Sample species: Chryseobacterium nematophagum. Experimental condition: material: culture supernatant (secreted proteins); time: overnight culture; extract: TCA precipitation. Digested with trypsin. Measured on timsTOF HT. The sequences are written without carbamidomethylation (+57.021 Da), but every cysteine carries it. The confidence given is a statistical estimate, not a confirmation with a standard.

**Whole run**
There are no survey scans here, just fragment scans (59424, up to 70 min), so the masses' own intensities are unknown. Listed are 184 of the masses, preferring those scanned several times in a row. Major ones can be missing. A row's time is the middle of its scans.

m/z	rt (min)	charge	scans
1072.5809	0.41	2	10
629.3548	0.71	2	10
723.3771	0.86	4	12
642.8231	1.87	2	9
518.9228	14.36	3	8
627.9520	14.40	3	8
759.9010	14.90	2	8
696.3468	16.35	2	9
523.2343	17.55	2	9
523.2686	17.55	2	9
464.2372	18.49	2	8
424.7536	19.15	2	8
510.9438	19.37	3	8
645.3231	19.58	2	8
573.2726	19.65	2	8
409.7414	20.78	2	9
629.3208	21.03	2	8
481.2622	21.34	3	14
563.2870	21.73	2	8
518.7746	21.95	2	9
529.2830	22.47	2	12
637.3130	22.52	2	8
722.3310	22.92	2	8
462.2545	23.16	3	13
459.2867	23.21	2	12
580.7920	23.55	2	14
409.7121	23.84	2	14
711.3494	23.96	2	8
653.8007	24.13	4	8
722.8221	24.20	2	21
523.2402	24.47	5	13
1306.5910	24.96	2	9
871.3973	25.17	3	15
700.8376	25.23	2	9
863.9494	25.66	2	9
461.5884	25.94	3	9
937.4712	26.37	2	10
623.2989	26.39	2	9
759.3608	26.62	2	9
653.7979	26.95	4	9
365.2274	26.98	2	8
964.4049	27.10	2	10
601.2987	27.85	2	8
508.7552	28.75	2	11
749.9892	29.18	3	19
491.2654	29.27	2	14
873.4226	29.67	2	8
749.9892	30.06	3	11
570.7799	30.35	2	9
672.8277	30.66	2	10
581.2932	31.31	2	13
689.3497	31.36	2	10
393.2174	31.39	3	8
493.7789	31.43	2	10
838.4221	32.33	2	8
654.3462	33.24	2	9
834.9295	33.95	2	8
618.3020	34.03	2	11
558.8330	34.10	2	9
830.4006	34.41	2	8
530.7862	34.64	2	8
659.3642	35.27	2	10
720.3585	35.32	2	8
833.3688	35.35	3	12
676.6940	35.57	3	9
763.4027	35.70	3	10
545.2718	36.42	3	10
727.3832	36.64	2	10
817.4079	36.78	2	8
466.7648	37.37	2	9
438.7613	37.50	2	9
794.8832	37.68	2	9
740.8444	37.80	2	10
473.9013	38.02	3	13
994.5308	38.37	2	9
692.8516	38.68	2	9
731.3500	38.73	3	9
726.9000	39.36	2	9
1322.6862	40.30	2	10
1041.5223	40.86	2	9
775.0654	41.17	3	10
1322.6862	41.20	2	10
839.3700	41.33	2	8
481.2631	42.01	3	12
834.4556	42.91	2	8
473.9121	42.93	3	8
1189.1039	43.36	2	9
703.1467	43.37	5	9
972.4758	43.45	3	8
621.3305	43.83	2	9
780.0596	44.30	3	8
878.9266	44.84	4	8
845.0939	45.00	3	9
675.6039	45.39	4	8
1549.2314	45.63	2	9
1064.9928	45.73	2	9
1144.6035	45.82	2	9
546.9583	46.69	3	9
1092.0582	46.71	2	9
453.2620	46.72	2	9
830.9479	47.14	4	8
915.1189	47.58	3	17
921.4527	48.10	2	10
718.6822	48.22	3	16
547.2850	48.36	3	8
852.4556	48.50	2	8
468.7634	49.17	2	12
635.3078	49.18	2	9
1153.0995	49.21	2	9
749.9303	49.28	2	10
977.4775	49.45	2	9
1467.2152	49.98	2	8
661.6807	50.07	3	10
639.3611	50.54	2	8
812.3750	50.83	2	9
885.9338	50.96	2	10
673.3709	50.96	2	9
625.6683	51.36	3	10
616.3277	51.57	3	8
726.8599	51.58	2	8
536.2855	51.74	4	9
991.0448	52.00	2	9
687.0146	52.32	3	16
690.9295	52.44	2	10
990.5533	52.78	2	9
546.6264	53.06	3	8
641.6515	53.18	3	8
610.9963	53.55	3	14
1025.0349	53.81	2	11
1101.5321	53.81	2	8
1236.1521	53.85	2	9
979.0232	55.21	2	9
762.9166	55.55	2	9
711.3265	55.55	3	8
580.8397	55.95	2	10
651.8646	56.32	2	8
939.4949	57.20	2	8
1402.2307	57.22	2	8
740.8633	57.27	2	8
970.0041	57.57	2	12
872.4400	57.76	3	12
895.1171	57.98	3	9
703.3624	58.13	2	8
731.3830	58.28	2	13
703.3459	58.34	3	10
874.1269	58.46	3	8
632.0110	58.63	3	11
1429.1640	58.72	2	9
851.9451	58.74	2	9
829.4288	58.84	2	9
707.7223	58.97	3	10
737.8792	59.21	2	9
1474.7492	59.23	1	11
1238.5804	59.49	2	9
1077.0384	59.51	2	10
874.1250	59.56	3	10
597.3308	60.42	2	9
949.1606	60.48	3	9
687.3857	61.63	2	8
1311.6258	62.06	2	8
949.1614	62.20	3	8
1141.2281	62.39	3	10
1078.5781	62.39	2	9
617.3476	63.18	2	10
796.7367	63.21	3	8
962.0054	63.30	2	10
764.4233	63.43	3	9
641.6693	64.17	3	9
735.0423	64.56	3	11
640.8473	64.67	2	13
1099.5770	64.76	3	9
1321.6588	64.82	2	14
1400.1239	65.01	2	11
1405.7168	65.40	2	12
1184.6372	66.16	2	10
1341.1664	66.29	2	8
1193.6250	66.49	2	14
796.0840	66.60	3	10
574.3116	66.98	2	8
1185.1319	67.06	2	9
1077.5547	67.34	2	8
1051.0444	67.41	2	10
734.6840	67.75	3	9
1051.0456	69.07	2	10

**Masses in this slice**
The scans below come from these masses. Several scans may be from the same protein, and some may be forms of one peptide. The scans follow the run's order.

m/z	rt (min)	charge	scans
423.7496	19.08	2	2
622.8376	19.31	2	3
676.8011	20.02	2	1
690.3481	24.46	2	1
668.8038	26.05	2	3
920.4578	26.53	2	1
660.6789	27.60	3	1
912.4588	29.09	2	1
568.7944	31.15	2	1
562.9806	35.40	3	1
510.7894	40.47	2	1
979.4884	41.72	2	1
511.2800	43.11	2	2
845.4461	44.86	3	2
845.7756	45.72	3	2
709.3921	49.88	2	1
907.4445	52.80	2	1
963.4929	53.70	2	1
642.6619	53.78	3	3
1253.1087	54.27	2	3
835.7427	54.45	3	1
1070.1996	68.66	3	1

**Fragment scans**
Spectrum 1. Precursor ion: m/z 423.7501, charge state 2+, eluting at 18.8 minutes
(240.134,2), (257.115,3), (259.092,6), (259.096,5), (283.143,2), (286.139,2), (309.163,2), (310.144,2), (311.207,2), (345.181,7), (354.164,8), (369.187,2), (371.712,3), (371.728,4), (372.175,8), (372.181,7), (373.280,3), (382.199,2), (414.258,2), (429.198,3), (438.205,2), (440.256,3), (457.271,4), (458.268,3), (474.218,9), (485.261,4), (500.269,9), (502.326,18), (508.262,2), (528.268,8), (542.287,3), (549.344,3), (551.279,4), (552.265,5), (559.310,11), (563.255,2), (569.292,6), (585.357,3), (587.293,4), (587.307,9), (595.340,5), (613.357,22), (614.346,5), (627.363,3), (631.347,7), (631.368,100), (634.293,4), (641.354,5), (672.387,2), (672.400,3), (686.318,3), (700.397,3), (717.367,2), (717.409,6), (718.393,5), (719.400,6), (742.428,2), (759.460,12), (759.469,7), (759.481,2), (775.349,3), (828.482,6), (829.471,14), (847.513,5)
Assignments:
- 373.280: y3 +LLK
- 502.326: y4 +E
- 631.368: y5 +E
- 759.460: y6 +K
- 345.181: b3 +SKE
- 474.218: b4 +E
- 587.307: b5 +L
- 700.397: b6 +L
- 613.357: y5-H2O
- 614.346: y5-NH3
- 742.428: y6-NH3
- 569.292: b5-H2O
- 559.310: a5
- 672.400: a6
- 259.092: EE internal
- 354.164: EEL-H2O internal
- 372.175: EEL internal
- 485.261: EELL internal
Proposed peptide: SKEELLK [90%]

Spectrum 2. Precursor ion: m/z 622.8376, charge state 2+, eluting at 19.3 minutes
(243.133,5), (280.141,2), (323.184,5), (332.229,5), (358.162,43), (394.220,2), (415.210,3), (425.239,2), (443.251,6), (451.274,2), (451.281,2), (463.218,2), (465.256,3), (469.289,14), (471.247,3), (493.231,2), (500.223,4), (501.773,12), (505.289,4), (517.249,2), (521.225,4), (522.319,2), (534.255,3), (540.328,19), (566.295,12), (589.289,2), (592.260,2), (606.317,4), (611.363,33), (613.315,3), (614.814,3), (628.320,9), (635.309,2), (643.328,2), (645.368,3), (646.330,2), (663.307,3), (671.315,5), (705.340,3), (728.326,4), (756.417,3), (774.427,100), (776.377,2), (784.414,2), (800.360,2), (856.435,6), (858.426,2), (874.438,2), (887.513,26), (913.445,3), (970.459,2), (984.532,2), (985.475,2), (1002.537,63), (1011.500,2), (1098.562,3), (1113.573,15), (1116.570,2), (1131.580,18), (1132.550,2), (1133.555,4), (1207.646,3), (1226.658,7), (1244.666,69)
Assignments:
- 332.229: y3 +GKK
- 469.289: y4 +H
- 540.328: y5 +A
- 611.363: y6 +A
- 774.427: y7 +Y
- 887.513: y8 +I
- 1002.537: y9 +D
- 501.773: y9^2+
- 1131.580: y10 +E
- 566.295: y10^2+
- 243.133: b2 +LE
- 358.162: b3 +D
- 471.247: b4 +I
- 705.340: b6 +YA
- 776.377: b7 +A
- 913.445: b8 +H
- 970.459: b9 +G
- 1098.562: b10 +K
- 451.281: y4-H2O
- 984.532: y9-H2O
- 1113.573: y10-H2O
- 443.251: a4
- 1244.666: parent
- 280.141: AAH internal
- 323.184: HGK internal
- 394.220: AHGK internal
- 463.218: DIYA internal
- 521.225: EDIY internal
Proposed peptide: LEDIYAAHGKK [99%]

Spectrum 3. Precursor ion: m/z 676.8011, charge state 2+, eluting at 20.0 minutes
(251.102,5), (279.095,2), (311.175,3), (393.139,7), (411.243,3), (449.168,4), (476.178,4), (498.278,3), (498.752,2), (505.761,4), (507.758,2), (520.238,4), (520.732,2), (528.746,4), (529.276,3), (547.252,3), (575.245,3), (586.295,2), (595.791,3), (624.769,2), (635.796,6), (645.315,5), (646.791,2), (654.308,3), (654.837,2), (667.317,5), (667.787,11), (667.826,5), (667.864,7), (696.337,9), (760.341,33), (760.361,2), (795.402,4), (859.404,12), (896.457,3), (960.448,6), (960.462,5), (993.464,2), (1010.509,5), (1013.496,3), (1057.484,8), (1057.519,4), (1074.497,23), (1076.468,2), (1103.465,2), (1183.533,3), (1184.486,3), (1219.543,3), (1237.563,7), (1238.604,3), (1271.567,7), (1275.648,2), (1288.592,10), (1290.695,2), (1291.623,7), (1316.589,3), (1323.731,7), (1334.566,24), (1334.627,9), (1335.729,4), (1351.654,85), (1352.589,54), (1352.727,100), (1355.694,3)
Assignments:
- 411.243: y3 +HVR
- 498.278: y4 +S
- 645.315: y5 +M(ox)
- 760.341: y6 +D
- 859.404: y7 +V
- 960.462: y8 +T
- 1074.497: y9 +N
- 1237.563: y10 +Y
- 279.095: b2 +DY
- 393.139: b3 +N
- 696.337: y6-CH4SO
- 896.457: y8-CH4SO
- 1057.484: y9-NH3
- 528.746: y9-H2O^2+
- 1219.543: y10-H2O
- 476.178: b4-H2O
- 575.245: b5-H2O
- 251.102: a2
- 667.787: parent-H2O^2+
- 1352.589: parent
- 449.168: VDM(ox)S internal
Proposed peptide: DYNTVDM(ox)SHVR [99%]

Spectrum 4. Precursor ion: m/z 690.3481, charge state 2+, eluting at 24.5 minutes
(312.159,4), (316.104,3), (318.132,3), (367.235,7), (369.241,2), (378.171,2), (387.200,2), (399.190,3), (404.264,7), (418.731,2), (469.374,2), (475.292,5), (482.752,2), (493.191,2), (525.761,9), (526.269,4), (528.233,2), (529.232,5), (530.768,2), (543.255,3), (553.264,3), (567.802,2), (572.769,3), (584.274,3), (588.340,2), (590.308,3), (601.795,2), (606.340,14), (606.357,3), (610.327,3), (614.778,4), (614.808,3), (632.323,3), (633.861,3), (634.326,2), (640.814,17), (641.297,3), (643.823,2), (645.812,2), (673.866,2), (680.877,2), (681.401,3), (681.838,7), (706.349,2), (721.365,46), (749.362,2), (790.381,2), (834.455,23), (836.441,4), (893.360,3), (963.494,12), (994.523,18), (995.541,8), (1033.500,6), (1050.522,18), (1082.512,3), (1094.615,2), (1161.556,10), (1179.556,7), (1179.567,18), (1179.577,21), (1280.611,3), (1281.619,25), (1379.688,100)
Assignments:
- 404.264: y3 +TKR
- 475.292: y4 +A
- 606.340: y5 +M
- 721.365: y6 +D
- 834.455: y7 +I
- 963.494: y8 +E
- 1050.522: y9 +S
- 525.761: y9^2+
- 1179.567: y10 +Q(deam)
- 1280.611: y11 +T
- 640.814: y11^2+
- 1033.500: y9-NH3
- 1161.556: y10-H2O
- 312.159: b3-H2O
- 399.190: b4-H2O
- 528.233: b5-H2O
- 681.838: parent-NH3^2+
- 1379.688: parent
- 318.132: TQ(deam)S internal
Proposed peptide: VTQ(deam)SEIDMATKR [99%]

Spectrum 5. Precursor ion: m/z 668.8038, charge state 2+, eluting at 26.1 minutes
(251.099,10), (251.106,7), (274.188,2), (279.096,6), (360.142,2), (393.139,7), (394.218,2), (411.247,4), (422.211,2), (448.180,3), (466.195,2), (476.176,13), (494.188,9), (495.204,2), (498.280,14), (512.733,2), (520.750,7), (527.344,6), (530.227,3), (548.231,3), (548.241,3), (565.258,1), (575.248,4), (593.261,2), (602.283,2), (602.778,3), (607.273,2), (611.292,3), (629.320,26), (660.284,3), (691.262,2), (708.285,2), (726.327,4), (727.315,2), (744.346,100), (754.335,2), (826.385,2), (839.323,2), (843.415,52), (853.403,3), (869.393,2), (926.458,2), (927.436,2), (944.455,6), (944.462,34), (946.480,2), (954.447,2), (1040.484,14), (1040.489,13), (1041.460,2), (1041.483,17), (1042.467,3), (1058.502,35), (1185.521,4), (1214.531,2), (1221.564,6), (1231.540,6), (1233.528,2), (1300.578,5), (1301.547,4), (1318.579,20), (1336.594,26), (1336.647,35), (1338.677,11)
Compared with scan 3, this peptide measures about 15.99 Da lighter. Recurring here: scan 3's b2, b3, y3 and y4. Shifted by that mass: that scan's y5 to 629.320, y6 to 744.346, y7 to 843.415, y8 to 944.462, y9 to 1058.502.
Assignments:
- 274.188: y2 +VR
- 411.247: y3 +H
- 498.280: y4 +S
- 629.320: y5 +M
- 744.346: y6 +D
- 843.415: y7 +V
- 422.211: y7^2+
- 944.462: y8 +T
- 1058.502: y9 +N
- 1221.564: y10 +Y
- 611.292: y10^2+
- 279.096: b2 +DY
- 393.139: b3 +N
- 494.188: b4 +T
- 593.261: b5 +V
- 708.285: b6 +D
- 839.323: b7 +M
- 394.218: y3-NH3
- 727.315: y6-NH3
- 826.385: y7-NH3
- 926.458: y8-H2O
- 927.436: y8-NH3
- 1040.489: y9-H2O
- 1041.483: y9-NH3
- 520.750: y9-H2O^2+
- 602.283: y10-H2O^2+
- 602.778: y10-NH3^2+
- 476.176: b4-H2O
- 575.248: b5-H2O
- 691.262: b6-NH3
- 251.099: a2
- 466.195: a4
- 565.258: a5
- 660.284: parent-NH3^2+
- 1336.594: parent
Proposed peptide: DYNTVDMSHVR [99%]

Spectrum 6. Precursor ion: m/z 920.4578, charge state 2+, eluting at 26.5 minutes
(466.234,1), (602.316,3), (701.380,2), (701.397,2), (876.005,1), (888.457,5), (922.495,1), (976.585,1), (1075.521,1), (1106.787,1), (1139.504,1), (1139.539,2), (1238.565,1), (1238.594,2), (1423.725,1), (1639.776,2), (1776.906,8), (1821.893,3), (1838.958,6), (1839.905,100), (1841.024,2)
Assignments:
- 466.234: y4
- 1139.539: y10
- 1238.594: y11 +V
- 1423.725: y13 +GK
- 1639.776: y15 +SE
- 602.316: b6
- 701.380: b7 +V
- 888.457: parent-CH4SO^2+
- 1839.905: parent
Proposed peptide: SLSEGKVTQSEIDM(ox)ATK [90%]

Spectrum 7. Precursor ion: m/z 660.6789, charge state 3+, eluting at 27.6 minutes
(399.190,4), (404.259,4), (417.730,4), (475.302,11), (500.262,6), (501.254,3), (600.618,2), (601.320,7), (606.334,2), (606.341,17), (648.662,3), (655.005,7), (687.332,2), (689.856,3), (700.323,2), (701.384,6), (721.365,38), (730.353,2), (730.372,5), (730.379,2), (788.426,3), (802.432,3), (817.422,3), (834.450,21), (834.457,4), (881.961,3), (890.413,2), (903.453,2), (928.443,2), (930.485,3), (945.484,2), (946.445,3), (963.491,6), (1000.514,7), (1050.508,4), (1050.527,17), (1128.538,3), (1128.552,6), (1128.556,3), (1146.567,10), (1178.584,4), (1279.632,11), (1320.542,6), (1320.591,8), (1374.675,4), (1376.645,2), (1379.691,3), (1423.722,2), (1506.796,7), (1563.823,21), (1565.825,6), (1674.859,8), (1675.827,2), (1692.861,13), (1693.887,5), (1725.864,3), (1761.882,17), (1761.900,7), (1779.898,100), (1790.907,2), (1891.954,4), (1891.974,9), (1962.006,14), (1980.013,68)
Relative to scan 6, the neutral mass is about 140.11 Da heavier. The peaks in common include that scan's b7. Shifted by that mass: that scan's y4 to 606.341 (y5 here), y10 to 1279.632 (y11 here), y13 to 1563.823 (y14 here), y15 to 1779.898 (y16 here).
Assignments:
- 404.259: y3 +TKR
- 475.302: y4 +A
- 606.341: y5 +M
- 721.365: y6 +D
- 834.450: y7 +I
- 417.730: y7^2+
- 963.491: y8 +E
- 1050.527: y9 +S
- 1178.584: y10 +Q
- 1279.632: y11 +T
- 689.856: y12^2+ +V
- 1506.796: y13 +K
- 1563.823: y14 +G
- 1692.861: y15 +E
- 1779.898: y16 +S
- 701.384: b7
- 802.432: b8 +T
- 930.485: b9 +Q
- 1146.567: b11 +SE
- 1374.675: b13 +ID
- 903.453: b17^2+
- 817.422: y7-NH3
- 945.484: y8-H2O
- 1674.859: y15-H2O
- 1675.827: y15-NH3
- 1761.882: y16-H2O
- 399.190: b4-H2O
- 500.262: b10-H2O^2+
- 1128.552: b11-H2O
- 655.005: parent-NH3^3+
- 1980.013: parent
Proposed peptide: SLSEGKVTQSEIDMATKR [99%]

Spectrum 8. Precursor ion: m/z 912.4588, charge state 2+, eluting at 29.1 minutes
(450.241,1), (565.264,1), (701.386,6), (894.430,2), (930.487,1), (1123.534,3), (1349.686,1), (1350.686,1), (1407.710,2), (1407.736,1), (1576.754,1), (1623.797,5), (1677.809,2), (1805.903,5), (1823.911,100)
Against scan 6, the neutral mass is about 16.00 Da lighter. Recurring here: that scan's b7. Moved by the same mass: scan 6's y4 to 450.241, y10 to 1123.534, y13 to 1407.710, y15 to 1623.797.
Assignments:
- 450.241: y4
- 565.264: y5 +D
- 894.430: y8 +SEI
- 1123.534: y10 +TQ
- 1350.686: y12 +KV
- 1407.710: y13 +G
- 1623.797: y15 +SE
- 701.386: b7
- 930.487: b9 +TQ
- 1576.754: b15
- 1677.809: b16 +T
- 1823.911: parent
Proposed peptide: SLSEGKVTQSEIDMATK [99%]

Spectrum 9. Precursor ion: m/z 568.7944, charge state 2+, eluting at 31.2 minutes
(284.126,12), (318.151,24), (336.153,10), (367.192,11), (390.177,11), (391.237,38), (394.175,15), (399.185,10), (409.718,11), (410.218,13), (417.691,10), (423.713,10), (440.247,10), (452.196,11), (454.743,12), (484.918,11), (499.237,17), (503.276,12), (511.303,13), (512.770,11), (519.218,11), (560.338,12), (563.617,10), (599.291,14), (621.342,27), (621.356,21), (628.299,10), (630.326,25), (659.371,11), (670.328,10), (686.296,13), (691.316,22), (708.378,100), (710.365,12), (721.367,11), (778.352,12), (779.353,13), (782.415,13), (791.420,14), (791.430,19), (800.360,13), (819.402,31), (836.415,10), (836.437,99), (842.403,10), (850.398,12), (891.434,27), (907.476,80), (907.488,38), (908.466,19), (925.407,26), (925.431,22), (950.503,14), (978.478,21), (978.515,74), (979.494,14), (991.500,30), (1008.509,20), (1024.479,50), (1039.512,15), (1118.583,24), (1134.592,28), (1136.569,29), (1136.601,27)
Assignments:
- 391.237: y3 +LMK
- 621.342: y5 +MV
- 708.378: y6 +S
- 836.437: y7 +Q
- 907.476: y8 +A
- 978.515: y9 +A
- 819.402: y7-NH3
- 409.718: y7-H2O^2+
- 842.403: b9-NH3
Proposed peptide: SAAAQSMVLMK [99%]

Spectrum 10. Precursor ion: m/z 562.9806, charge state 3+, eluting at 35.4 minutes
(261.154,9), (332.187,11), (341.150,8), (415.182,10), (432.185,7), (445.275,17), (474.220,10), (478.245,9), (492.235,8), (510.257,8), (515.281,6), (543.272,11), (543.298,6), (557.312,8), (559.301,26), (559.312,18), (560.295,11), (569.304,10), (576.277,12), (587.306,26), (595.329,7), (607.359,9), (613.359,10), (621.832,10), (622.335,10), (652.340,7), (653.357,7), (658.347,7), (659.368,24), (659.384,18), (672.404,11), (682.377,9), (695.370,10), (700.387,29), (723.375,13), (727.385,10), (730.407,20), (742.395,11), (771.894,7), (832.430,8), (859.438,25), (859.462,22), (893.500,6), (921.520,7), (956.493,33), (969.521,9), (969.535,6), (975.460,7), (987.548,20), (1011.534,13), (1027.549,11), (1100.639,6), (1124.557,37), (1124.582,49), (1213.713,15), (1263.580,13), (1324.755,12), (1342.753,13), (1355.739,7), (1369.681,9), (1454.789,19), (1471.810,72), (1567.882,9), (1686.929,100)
Relative to scan 1, this peptide measures about 840.43 Da heavier. The peaks in common include that scan's b4, b5 and b6. Moved by the same mass: that scan's y3 to 1213.713 (y11 here), y4 to 1342.753 (y12 here), y5 to 1471.810 (y13 here).
Assignments:
- 261.154: y2 +NK
- 332.187: y3 +A
- 445.275: y4 +I
- 560.295: y5 +D
- 659.368: y6 +V
- 730.407: y7 +A
- 859.462: y8 +E
- 987.548: y9 +K
- 1100.639: y10 +L
- 1213.713: y11 +L
- 607.359: y11^2+
- 1342.753: y12 +E
- 1471.810: y13 +E
- 474.220: b4
- 587.306: b5 +L
- 700.387: b6 +L
- 621.832: b11^2+
- 1355.739: b12 +I
- 543.272: y5-NH3
- 969.535: y9-H2O
- 1324.755: y12-H2O
- 1454.789: y13-NH3
- 727.385: y13-H2O^2+
- 682.377: b6-H2O
- 1011.534: b9-NH3
- 557.312: parent-NH3^3+
- 1686.929: parent
- 415.182: EAVD internal
- 622.335: b11^2+ 13C
Proposed peptide: SKEELLKEAVDIANK [99%]

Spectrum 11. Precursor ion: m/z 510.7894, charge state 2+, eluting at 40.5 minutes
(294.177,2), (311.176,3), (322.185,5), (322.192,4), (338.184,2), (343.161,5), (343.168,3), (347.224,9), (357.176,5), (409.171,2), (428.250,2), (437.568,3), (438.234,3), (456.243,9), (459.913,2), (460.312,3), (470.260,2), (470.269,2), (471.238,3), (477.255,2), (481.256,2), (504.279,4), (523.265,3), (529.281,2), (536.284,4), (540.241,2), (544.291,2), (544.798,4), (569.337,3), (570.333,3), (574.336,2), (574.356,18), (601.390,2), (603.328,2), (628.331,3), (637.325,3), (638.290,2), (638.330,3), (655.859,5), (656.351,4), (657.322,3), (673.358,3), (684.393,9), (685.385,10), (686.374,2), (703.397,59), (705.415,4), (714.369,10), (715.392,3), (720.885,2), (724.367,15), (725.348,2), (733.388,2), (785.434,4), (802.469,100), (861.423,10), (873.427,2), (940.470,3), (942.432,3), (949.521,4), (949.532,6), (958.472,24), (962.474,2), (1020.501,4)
Assignments:
- 347.224: y3 +LSK
- 460.312: y4 +L
- 574.356: y5 +N
- 703.397: y6 +E
- 802.469: y7 +V
- 949.532: y8 +F
- 685.385: y6-H2O
- 686.374: y6-NH3
- 785.434: y7-NH3
- 657.322: b6-NH3
- 343.161: VEN internal
- 357.176: ENL internal
- 428.250: NLLS internal
- 456.243: VENL internal
- 470.260: ENLL internal
Proposed peptide: AFVENLLSK [99%]

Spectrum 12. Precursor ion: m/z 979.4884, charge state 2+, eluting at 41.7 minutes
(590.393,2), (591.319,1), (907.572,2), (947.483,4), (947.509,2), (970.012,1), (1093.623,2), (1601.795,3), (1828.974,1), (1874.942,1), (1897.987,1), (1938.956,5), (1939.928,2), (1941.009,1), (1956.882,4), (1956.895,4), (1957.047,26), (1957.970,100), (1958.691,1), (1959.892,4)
Assignments:
- 590.393: y5
- 907.572: y8 +GFL
- 1093.623: y10 +GE
- 1601.795: y14
- 947.483: parent-CH4SO^2+
- 1957.970: parent
Proposed peptide: AGIDM(ox)DM(ox)VGEGFLTTLKK [60%] or something else [40%]

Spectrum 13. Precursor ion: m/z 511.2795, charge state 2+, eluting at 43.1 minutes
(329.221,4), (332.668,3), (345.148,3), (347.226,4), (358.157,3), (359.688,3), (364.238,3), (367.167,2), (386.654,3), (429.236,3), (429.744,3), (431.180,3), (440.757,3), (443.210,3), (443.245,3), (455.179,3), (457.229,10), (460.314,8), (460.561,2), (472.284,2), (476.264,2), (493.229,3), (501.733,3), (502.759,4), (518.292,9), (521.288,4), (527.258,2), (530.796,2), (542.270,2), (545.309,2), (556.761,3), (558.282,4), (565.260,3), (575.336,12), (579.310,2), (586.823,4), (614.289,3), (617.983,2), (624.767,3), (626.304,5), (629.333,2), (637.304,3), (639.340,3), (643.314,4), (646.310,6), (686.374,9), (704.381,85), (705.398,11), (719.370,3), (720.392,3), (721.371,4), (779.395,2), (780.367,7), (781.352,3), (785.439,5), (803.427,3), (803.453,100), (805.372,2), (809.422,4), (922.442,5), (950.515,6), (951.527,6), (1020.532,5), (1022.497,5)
Relative to scan 11, the neutral mass is about 0.98 Da heavier. The peaks in common include that scan's y3 and y4. Moved by the same mass: that scan's y5 to 575.336, y6 to 704.381, y7 to 803.453, y8 to 950.515.
Assignments:
- 347.226: y3 +LSK
- 460.314: y4 +L
- 575.336: y5 +N(deam)
- 704.381: y6 +E
- 803.453: y7 +V
- 950.515: y8 +F
- 329.221: y3-H2O
- 686.374: y6-H2O
- 785.439: y7-H2O
- 502.759: parent-NH3^2+
- 358.157: EN(deam)L internal
- 429.236: N(deam)LLS internal
- 457.229: VEN(deam)L internal
Proposed peptide: AFVEN(deam)LLSK [99%]

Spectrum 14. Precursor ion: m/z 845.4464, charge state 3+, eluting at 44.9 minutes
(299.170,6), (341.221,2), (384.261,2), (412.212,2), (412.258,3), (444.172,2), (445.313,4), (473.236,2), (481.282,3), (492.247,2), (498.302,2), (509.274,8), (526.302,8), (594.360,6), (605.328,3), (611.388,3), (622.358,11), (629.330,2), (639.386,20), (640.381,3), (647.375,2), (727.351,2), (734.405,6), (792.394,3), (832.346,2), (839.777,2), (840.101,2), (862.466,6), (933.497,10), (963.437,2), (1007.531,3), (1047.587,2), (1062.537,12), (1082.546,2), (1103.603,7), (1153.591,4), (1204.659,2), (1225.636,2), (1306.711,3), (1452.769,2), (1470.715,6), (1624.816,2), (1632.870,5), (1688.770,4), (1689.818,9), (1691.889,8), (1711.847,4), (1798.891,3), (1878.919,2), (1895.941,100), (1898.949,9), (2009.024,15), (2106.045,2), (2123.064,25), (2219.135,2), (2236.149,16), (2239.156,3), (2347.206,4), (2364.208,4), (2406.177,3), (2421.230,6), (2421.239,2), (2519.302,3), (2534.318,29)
Assignments:
- 445.313: y4
- 647.375: y6 +SD
- 734.405: y7 +S
- 862.466: y8 +Q
- 933.497: y9 +A
- 1103.603: y11 +GL
- 1204.659: y12 +T
- 1452.769: y14 +FT
- 1624.816: y16 +GD
- 1711.847: y17 +S
- 1798.891: y18 +S
- 1895.941: y19 +P
- 2009.024: y20 +L
- 2123.064: y21 +N
- 2236.149: y22 +L
- 2364.208: y23 +Q
- 2421.230: y24 +G
- 299.170: b3 +IGQ
- 412.258: b4 +L
- 526.302: b5 +N
- 639.386: b6 +L
- 1082.546: b11
- 1878.919: y19-NH3
- 2106.045: y21-NH3
- 2219.135: y22-NH3
- 2347.206: y23-NH3
- 509.274: b5-NH3
- 622.358: b6-NH3
- 1470.715: b15-H2O
- 384.261: a4
- 498.302: a5
- 611.388: a6
- 839.777: parent-NH3^3+
- 2534.318: parent
- 341.221: LNL internal
- 444.172: PSSGD internal
Proposed peptide: IGQLNLPSSGDFTTGLAQSSDIGKK [99%]

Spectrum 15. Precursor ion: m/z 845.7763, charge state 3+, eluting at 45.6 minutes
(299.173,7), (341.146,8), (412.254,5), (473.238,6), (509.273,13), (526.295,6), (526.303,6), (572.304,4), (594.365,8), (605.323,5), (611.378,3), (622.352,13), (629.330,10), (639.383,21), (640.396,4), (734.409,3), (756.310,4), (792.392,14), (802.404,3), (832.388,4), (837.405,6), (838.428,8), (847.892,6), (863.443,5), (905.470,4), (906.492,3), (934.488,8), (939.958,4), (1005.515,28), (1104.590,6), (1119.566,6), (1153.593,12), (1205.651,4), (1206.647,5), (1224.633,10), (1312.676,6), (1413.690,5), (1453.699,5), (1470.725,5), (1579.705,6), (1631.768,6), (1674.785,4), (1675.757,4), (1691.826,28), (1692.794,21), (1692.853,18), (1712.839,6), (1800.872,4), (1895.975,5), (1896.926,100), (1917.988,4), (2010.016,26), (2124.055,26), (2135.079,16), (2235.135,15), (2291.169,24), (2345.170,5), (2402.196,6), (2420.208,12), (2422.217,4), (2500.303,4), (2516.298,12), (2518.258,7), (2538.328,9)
Compared with scan 14, the neutral mass is about 0.99 Da heavier. Recurring here: scan 14's b3, b4, b5, b6 and y7. Shifted by that mass: scan 14's y8 to 863.443, y9 to 934.488, y11 to 1104.590, y12 to 1205.651, y17 to 1712.839.
Assignments:
- 734.409: y7
- 863.443: y8 +Q(deam)
- 934.488: y9 +A
- 1104.590: y11 +GL
- 1205.651: y12 +T
- 1712.839: y17
- 1896.926: y19 +PS
- 2010.016: y20 +L
- 1005.515: y20^2+
- 2124.055: y21 +N
- 2422.217: y24 +GQL
- 299.173: b3 +IGQ
- 412.254: b4 +L
- 526.295: b5 +N
- 639.383: b6 +L
- 939.958: y19-H2O^2+
- 509.273: b5-NH3
- 622.352: b6-NH3
- 1312.676: b13-H2O
- 1413.690: b14-H2O
- 1470.725: b15-H2O
- 1206.647: y12 13C
Proposed peptide: IGQLNLPSSGDFTTGLAQ(deam)SSDIGKK [90%]

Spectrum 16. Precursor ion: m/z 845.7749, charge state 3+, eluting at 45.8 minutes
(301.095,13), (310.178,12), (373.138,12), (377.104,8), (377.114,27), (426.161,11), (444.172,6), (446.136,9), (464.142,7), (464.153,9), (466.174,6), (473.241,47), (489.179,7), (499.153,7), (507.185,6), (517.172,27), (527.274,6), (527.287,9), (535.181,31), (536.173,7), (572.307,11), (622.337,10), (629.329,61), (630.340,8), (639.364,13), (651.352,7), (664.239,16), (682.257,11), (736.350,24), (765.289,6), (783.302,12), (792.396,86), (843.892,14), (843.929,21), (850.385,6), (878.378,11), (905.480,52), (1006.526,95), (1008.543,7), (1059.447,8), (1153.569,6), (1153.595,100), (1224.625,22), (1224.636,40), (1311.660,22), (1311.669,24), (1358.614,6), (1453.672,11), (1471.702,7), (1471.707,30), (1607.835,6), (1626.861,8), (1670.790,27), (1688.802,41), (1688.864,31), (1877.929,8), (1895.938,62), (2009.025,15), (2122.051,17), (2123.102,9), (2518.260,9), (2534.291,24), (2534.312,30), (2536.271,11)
Assignments:
- 1895.938: y19
- 2009.025: y20 +L
- 2123.102: y21 +N
- 527.287: b5
- 630.340: y6-NH3
- 1877.929: y19-H2O
- 1471.707: b15-H2O
Proposed peptide: IGQ(deam)LNLPSSGDFTTGLAQSSDIGKK [25%] or IGQLN(deam)LPSSGDFTTGLAQSSDIGKK [15%] or IGQLNLPSSGDFTTGLAQSSDIGKK with an M+1 precursor [10%] or something else [50%]

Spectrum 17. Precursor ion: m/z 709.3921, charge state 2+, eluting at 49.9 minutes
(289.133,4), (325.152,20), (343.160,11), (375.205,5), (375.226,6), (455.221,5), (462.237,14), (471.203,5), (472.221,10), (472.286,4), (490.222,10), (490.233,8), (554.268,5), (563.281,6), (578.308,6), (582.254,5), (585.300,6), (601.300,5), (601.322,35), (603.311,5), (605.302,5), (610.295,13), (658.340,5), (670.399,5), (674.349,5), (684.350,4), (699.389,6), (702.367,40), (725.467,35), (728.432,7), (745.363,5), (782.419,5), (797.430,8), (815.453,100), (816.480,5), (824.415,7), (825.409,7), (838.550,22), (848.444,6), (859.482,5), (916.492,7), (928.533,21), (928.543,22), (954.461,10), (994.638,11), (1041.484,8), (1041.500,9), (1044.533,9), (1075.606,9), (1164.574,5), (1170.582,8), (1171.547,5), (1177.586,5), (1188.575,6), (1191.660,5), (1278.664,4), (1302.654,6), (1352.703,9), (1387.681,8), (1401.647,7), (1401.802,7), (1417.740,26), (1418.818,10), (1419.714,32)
Assignments:
- 375.226: y3 +DLK
- 601.322: y5 +PE
- 702.367: y6 +T
- 815.453: y7 +L
- 928.533: y8 +I
- 1075.606: y9 +F
- 343.160: b3 +EVN
- 490.233: b4 +F
- 603.311: b5 +I
- 684.350: y6-H2O
- 797.430: y7-H2O
- 325.152: b3-H2O
- 472.221: b4-H2O
- 585.300: b5-H2O
- 462.237: a4
- 375.205: NFI internal
Proposed peptide: EVNFILTPEDLK [90%]

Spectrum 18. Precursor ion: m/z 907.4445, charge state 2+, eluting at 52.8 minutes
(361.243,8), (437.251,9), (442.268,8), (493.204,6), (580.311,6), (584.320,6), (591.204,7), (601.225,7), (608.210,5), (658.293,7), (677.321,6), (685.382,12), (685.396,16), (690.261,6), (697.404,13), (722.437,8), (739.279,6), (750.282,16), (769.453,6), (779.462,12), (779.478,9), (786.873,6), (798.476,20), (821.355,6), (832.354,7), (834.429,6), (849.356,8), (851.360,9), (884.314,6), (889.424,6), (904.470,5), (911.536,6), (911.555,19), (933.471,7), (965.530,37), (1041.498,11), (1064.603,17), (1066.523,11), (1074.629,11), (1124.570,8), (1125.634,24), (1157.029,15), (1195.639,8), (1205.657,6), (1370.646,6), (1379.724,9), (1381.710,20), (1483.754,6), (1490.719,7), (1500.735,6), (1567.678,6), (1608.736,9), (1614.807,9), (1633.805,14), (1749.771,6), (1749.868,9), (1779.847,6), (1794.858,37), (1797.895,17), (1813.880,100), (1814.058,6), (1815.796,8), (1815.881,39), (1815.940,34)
Assignments:
- 361.243: y3 +TLK
- 722.437: y6 +FLT
- 779.462: y7 +G
- 965.530: y9 +GE
- 1064.603: y10 +V
- 1195.639: y11 +M
- 786.873: y14^2+ +DM(ox)D
- 750.282: b7
- 849.356: b8 +V
- 601.225: b6-H2O
- 821.355: a8
- 1813.880: parent
Proposed peptide: AGIDM(ox)DMVGEGFLTTLK [90%]
Probably co-isolated: NTNYDMYLLDINVPK (2+, m/z 906.95): b4 493.204, y7 798.476, y8 911.555, y10 1205.657, y12 1483.754

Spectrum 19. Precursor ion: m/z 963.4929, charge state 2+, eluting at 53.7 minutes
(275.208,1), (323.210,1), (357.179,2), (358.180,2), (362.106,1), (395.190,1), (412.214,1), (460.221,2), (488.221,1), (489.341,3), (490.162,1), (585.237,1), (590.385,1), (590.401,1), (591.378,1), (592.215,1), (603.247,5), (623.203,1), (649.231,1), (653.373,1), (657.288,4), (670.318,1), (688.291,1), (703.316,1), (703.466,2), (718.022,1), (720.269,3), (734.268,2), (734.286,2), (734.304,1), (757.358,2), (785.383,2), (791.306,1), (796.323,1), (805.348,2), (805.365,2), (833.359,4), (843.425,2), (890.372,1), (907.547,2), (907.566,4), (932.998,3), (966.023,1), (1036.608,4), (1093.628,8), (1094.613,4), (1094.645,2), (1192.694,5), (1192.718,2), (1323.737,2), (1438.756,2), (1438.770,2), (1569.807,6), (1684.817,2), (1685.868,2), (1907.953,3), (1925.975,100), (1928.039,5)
Assignments:
- 275.208: y2 +KK
- 489.341: y4 +TL
- 590.385: y5 +T
- 703.466: y6 +L
- 907.566: y8 +GF
- 1036.608: y9 +E
- 1093.628: y10 +G
- 1192.694: y11 +V
- 1323.737: y12 +M
- 1438.756: y13 +D
- 1569.807: y14 +M
- 1684.817: y15 +D
- 357.179: b4
- 488.221: b5 +M
- 603.247: b6 +D
- 734.286: b7 +M
- 833.359: b8 +V
- 890.372: b9 +G
- 653.373: y12-H2O^2+
- 585.237: b6-H2O
- 460.221: a5
- 805.365: a8
- 1925.975: parent
Proposed peptide: AGIDMDMVGEGFLTTLKK [99%]

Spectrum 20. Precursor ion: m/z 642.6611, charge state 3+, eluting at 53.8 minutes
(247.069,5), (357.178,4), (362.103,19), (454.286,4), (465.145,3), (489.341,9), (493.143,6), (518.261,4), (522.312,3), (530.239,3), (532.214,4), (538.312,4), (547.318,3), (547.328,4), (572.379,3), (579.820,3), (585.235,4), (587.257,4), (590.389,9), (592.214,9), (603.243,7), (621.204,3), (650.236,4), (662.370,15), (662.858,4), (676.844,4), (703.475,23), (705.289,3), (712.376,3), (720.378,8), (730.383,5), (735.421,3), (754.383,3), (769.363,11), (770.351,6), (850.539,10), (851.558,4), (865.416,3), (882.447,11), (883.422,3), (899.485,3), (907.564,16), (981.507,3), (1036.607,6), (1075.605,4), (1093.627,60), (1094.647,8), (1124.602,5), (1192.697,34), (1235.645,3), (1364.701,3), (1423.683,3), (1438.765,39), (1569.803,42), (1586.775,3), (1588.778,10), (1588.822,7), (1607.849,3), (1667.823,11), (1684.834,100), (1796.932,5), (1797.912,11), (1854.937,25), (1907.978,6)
Same neutral mass as scan 19, at another charge and at about the same time. Shared peaks include that scan's y6, y8, y9, y10, y11, y13, y14 and y15.
Assignments:
- 489.341: y4
- 590.389: y5 +T
- 703.475: y6 +L
- 850.539: y7 +F
- 907.564: y8 +G
- 454.286: y8^2+
- 1036.607: y9 +E
- 1093.627: y10 +G
- 547.318: y10^2+
- 1192.697: y11 +V
- 662.370: y12^2+ +M
- 1438.765: y13 +D
- 1569.803: y14 +M
- 1684.834: y15 +D
- 1797.912: y16 +I
- 1854.937: y17 +G
- 357.178: b4
- 603.243: b6 +MD
- 572.379: y5-H2O
- 538.312: y10-H2O^2+
- 585.235: b6-H2O
- 362.103: DMD internal
- 493.143: DMDM internal
Proposed peptide: AGIDMDMVGEGFLTTLKK [99%]

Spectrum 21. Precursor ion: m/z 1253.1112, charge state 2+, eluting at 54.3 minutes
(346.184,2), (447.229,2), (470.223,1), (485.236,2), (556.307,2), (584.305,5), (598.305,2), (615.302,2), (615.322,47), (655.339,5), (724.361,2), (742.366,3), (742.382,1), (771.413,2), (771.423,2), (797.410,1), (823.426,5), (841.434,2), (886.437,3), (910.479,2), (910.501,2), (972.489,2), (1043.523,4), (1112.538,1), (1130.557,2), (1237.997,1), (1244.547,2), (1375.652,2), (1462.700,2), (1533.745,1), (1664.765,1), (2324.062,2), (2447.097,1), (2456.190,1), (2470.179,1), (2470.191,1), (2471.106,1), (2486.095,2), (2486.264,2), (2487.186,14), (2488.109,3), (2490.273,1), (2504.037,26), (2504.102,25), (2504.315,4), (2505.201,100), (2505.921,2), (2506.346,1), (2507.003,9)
Assignments:
- 346.184: y3 +GNR
- 447.229: y4 +T
- 615.322: y6 +PA
- 771.413: y8 +GV
- 886.437: y9 +D
- 1375.652: y13
- 1462.700: y14 +S
- 1533.745: y15 +A
- 1664.765: y16 +M
- 485.236: b6
- 584.305: b7 +V
- 655.339: b8 +A
- 742.366: b9 +S
- 841.434: b10 +V
- 972.489: b11 +M
- 1043.523: b12 +A
- 1130.557: b13 +S
- 598.305: y6-NH3
- 724.361: b9-H2O
- 823.426: b10-H2O
- 1112.538: b13-H2O
- 556.307: a7
- 2505.201: parent
Proposed peptide: AAVDAGVASVMASFNEVDGVPATGNR [99%]

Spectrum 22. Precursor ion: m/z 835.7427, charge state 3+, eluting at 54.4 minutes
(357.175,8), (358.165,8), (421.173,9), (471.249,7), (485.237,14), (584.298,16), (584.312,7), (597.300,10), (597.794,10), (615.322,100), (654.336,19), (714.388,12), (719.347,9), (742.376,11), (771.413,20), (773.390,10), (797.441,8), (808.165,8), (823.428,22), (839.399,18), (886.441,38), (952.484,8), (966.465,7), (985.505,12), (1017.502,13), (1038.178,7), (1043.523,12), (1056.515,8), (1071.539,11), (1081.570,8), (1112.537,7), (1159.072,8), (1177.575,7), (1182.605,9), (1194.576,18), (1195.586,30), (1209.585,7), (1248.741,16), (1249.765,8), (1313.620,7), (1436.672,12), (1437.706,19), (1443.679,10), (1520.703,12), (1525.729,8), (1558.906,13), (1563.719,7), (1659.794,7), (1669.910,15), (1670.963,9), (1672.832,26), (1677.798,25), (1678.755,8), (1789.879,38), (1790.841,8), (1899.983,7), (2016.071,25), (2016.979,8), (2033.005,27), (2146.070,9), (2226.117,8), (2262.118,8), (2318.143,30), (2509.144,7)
Same neutral mass as scan 21, in a different charge state and at about the same time. The peaks in common include scan 21's b6, b7, b9, b12, y6, y8 and y9.
Assignments:
- 615.322: y6
- 714.388: y7 +V
- 771.413: y8 +G
- 886.441: y9 +D
- 985.505: y10 +V
- 357.175: b4
- 485.237: b6 +AG
- 584.298: b7 +V
- 742.376: b9 +AS
- 1043.523: b12 +VMA
- 1520.703: b16
- 823.428: b10-H2O
- 1112.537: b13-H2O
Proposed peptide: AAVDAGVASVMASFNEVDGVPATGNR [90%]

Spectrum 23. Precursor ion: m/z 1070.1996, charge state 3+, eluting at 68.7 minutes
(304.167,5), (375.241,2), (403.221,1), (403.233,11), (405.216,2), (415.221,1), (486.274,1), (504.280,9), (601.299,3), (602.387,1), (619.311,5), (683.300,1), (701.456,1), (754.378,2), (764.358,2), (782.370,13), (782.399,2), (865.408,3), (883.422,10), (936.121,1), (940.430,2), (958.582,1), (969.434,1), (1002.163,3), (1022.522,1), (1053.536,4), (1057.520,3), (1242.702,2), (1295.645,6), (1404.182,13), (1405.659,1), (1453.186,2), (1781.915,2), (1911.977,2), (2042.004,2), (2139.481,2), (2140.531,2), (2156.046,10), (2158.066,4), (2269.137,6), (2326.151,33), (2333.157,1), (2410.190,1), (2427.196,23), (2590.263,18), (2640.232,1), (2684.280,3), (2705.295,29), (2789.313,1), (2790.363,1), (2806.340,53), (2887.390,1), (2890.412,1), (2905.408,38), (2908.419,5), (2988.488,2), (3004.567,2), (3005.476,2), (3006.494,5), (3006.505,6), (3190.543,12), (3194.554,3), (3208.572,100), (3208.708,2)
Assignments:
- 602.387: y6
- 701.456: y7 +V
- 1242.702: y12
- 1781.915: y17
- 2042.004: y19 +EM
- 2156.046: y20 +N
- 2269.137: y21 +I
- 2326.151: y22 +G
- 2427.196: y23 +T
- 2590.263: y24 +Y
- 1295.645: y24^2+
- 2705.295: y25 +D
- 2806.340: y26 +T
- 2905.408: y27 +V
- 1002.163: y28^3+ +V
- 304.167: b3 +GFV
- 403.233: b4 +V
- 504.280: b5 +T
- 619.311: b6 +D
- 782.370: b7 +Y
- 883.422: b8 +T
- 940.430: b9 +G
- 1053.536: b10 +I
- 2410.190: y23-NH3
- 2789.313: y26-NH3
- 2887.390: y27-H2O
- 486.274: b5-H2O
- 601.299: b6-H2O
- 764.358: b7-H2O
- 865.408: b8-H2O
- 375.241: a4
- 754.378: a7
- 3208.572: parent
- 415.221: VVTD internal
Proposed peptide: GFVVTDYTGINEMVDHGMGDLQQVSALALK [90%]

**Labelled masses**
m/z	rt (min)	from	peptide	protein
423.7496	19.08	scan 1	SKEELLK	bglX
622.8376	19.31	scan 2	LEDIYAAHGKK	bglX
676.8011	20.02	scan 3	DYNTVDM(ox)SHVR	bglX
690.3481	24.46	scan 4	VTQ(deam)SEIDMATKR	bglX
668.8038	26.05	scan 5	DYNTVDMSHVR	bglX
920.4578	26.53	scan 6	SLSEGKVTQSEIDM(ox)ATK	bglX
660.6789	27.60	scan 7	SLSEGKVTQSEIDMATKR	bglX
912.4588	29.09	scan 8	SLSEGKVTQSEIDMATK	bglX
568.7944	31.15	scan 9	SAAAQSMVLMK	bglX
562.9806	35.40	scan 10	SKEELLKEAVDIANK	bglX
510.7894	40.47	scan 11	AFVENLLSK	bglX
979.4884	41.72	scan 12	AGIDM(ox)DM(ox)VGEGFLTTLKK (uncertain)	bglX, if the peptide is right
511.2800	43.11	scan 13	AFVEN(deam)LLSK	bglX
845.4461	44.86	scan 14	IGQLNLPSSGDFTTGLAQSSDIGKK	bglX
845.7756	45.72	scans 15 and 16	IGQLNLPSSGDFTTGLAQ(deam)SSDIGKK	bglX
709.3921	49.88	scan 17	EVNFILTPEDLK	a variant or close relative of bglX
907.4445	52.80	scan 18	AGIDM(ox)DMVGEGFLTTLK	bglX
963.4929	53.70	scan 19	AGIDMDMVGEGFLTTLKK	bglX
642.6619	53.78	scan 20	AGIDMDMVGEGFLTTLKK	bglX
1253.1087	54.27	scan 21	AAVDAGVASVMASFNEVDGVPATGNR	bglX
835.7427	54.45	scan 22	AAVDAGVASVMASFNEVDGVPATGNR	bglX
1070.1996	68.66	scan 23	GFVVTDYTGINEMVDHGMGDLQQVSALALK	bglX

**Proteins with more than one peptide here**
- Scans 1, 2, 3, 4, 5, 6, 7, 8, 9, 10, 11, 13, 14, 15, 17, 18, 19, 20, 21, 22 and 23: 15 peptides of Periplasmic beta-glucosidase (bglX, A0A3M7L6Z4) or of its close relatives. Scans 12 and 16 may belong here too.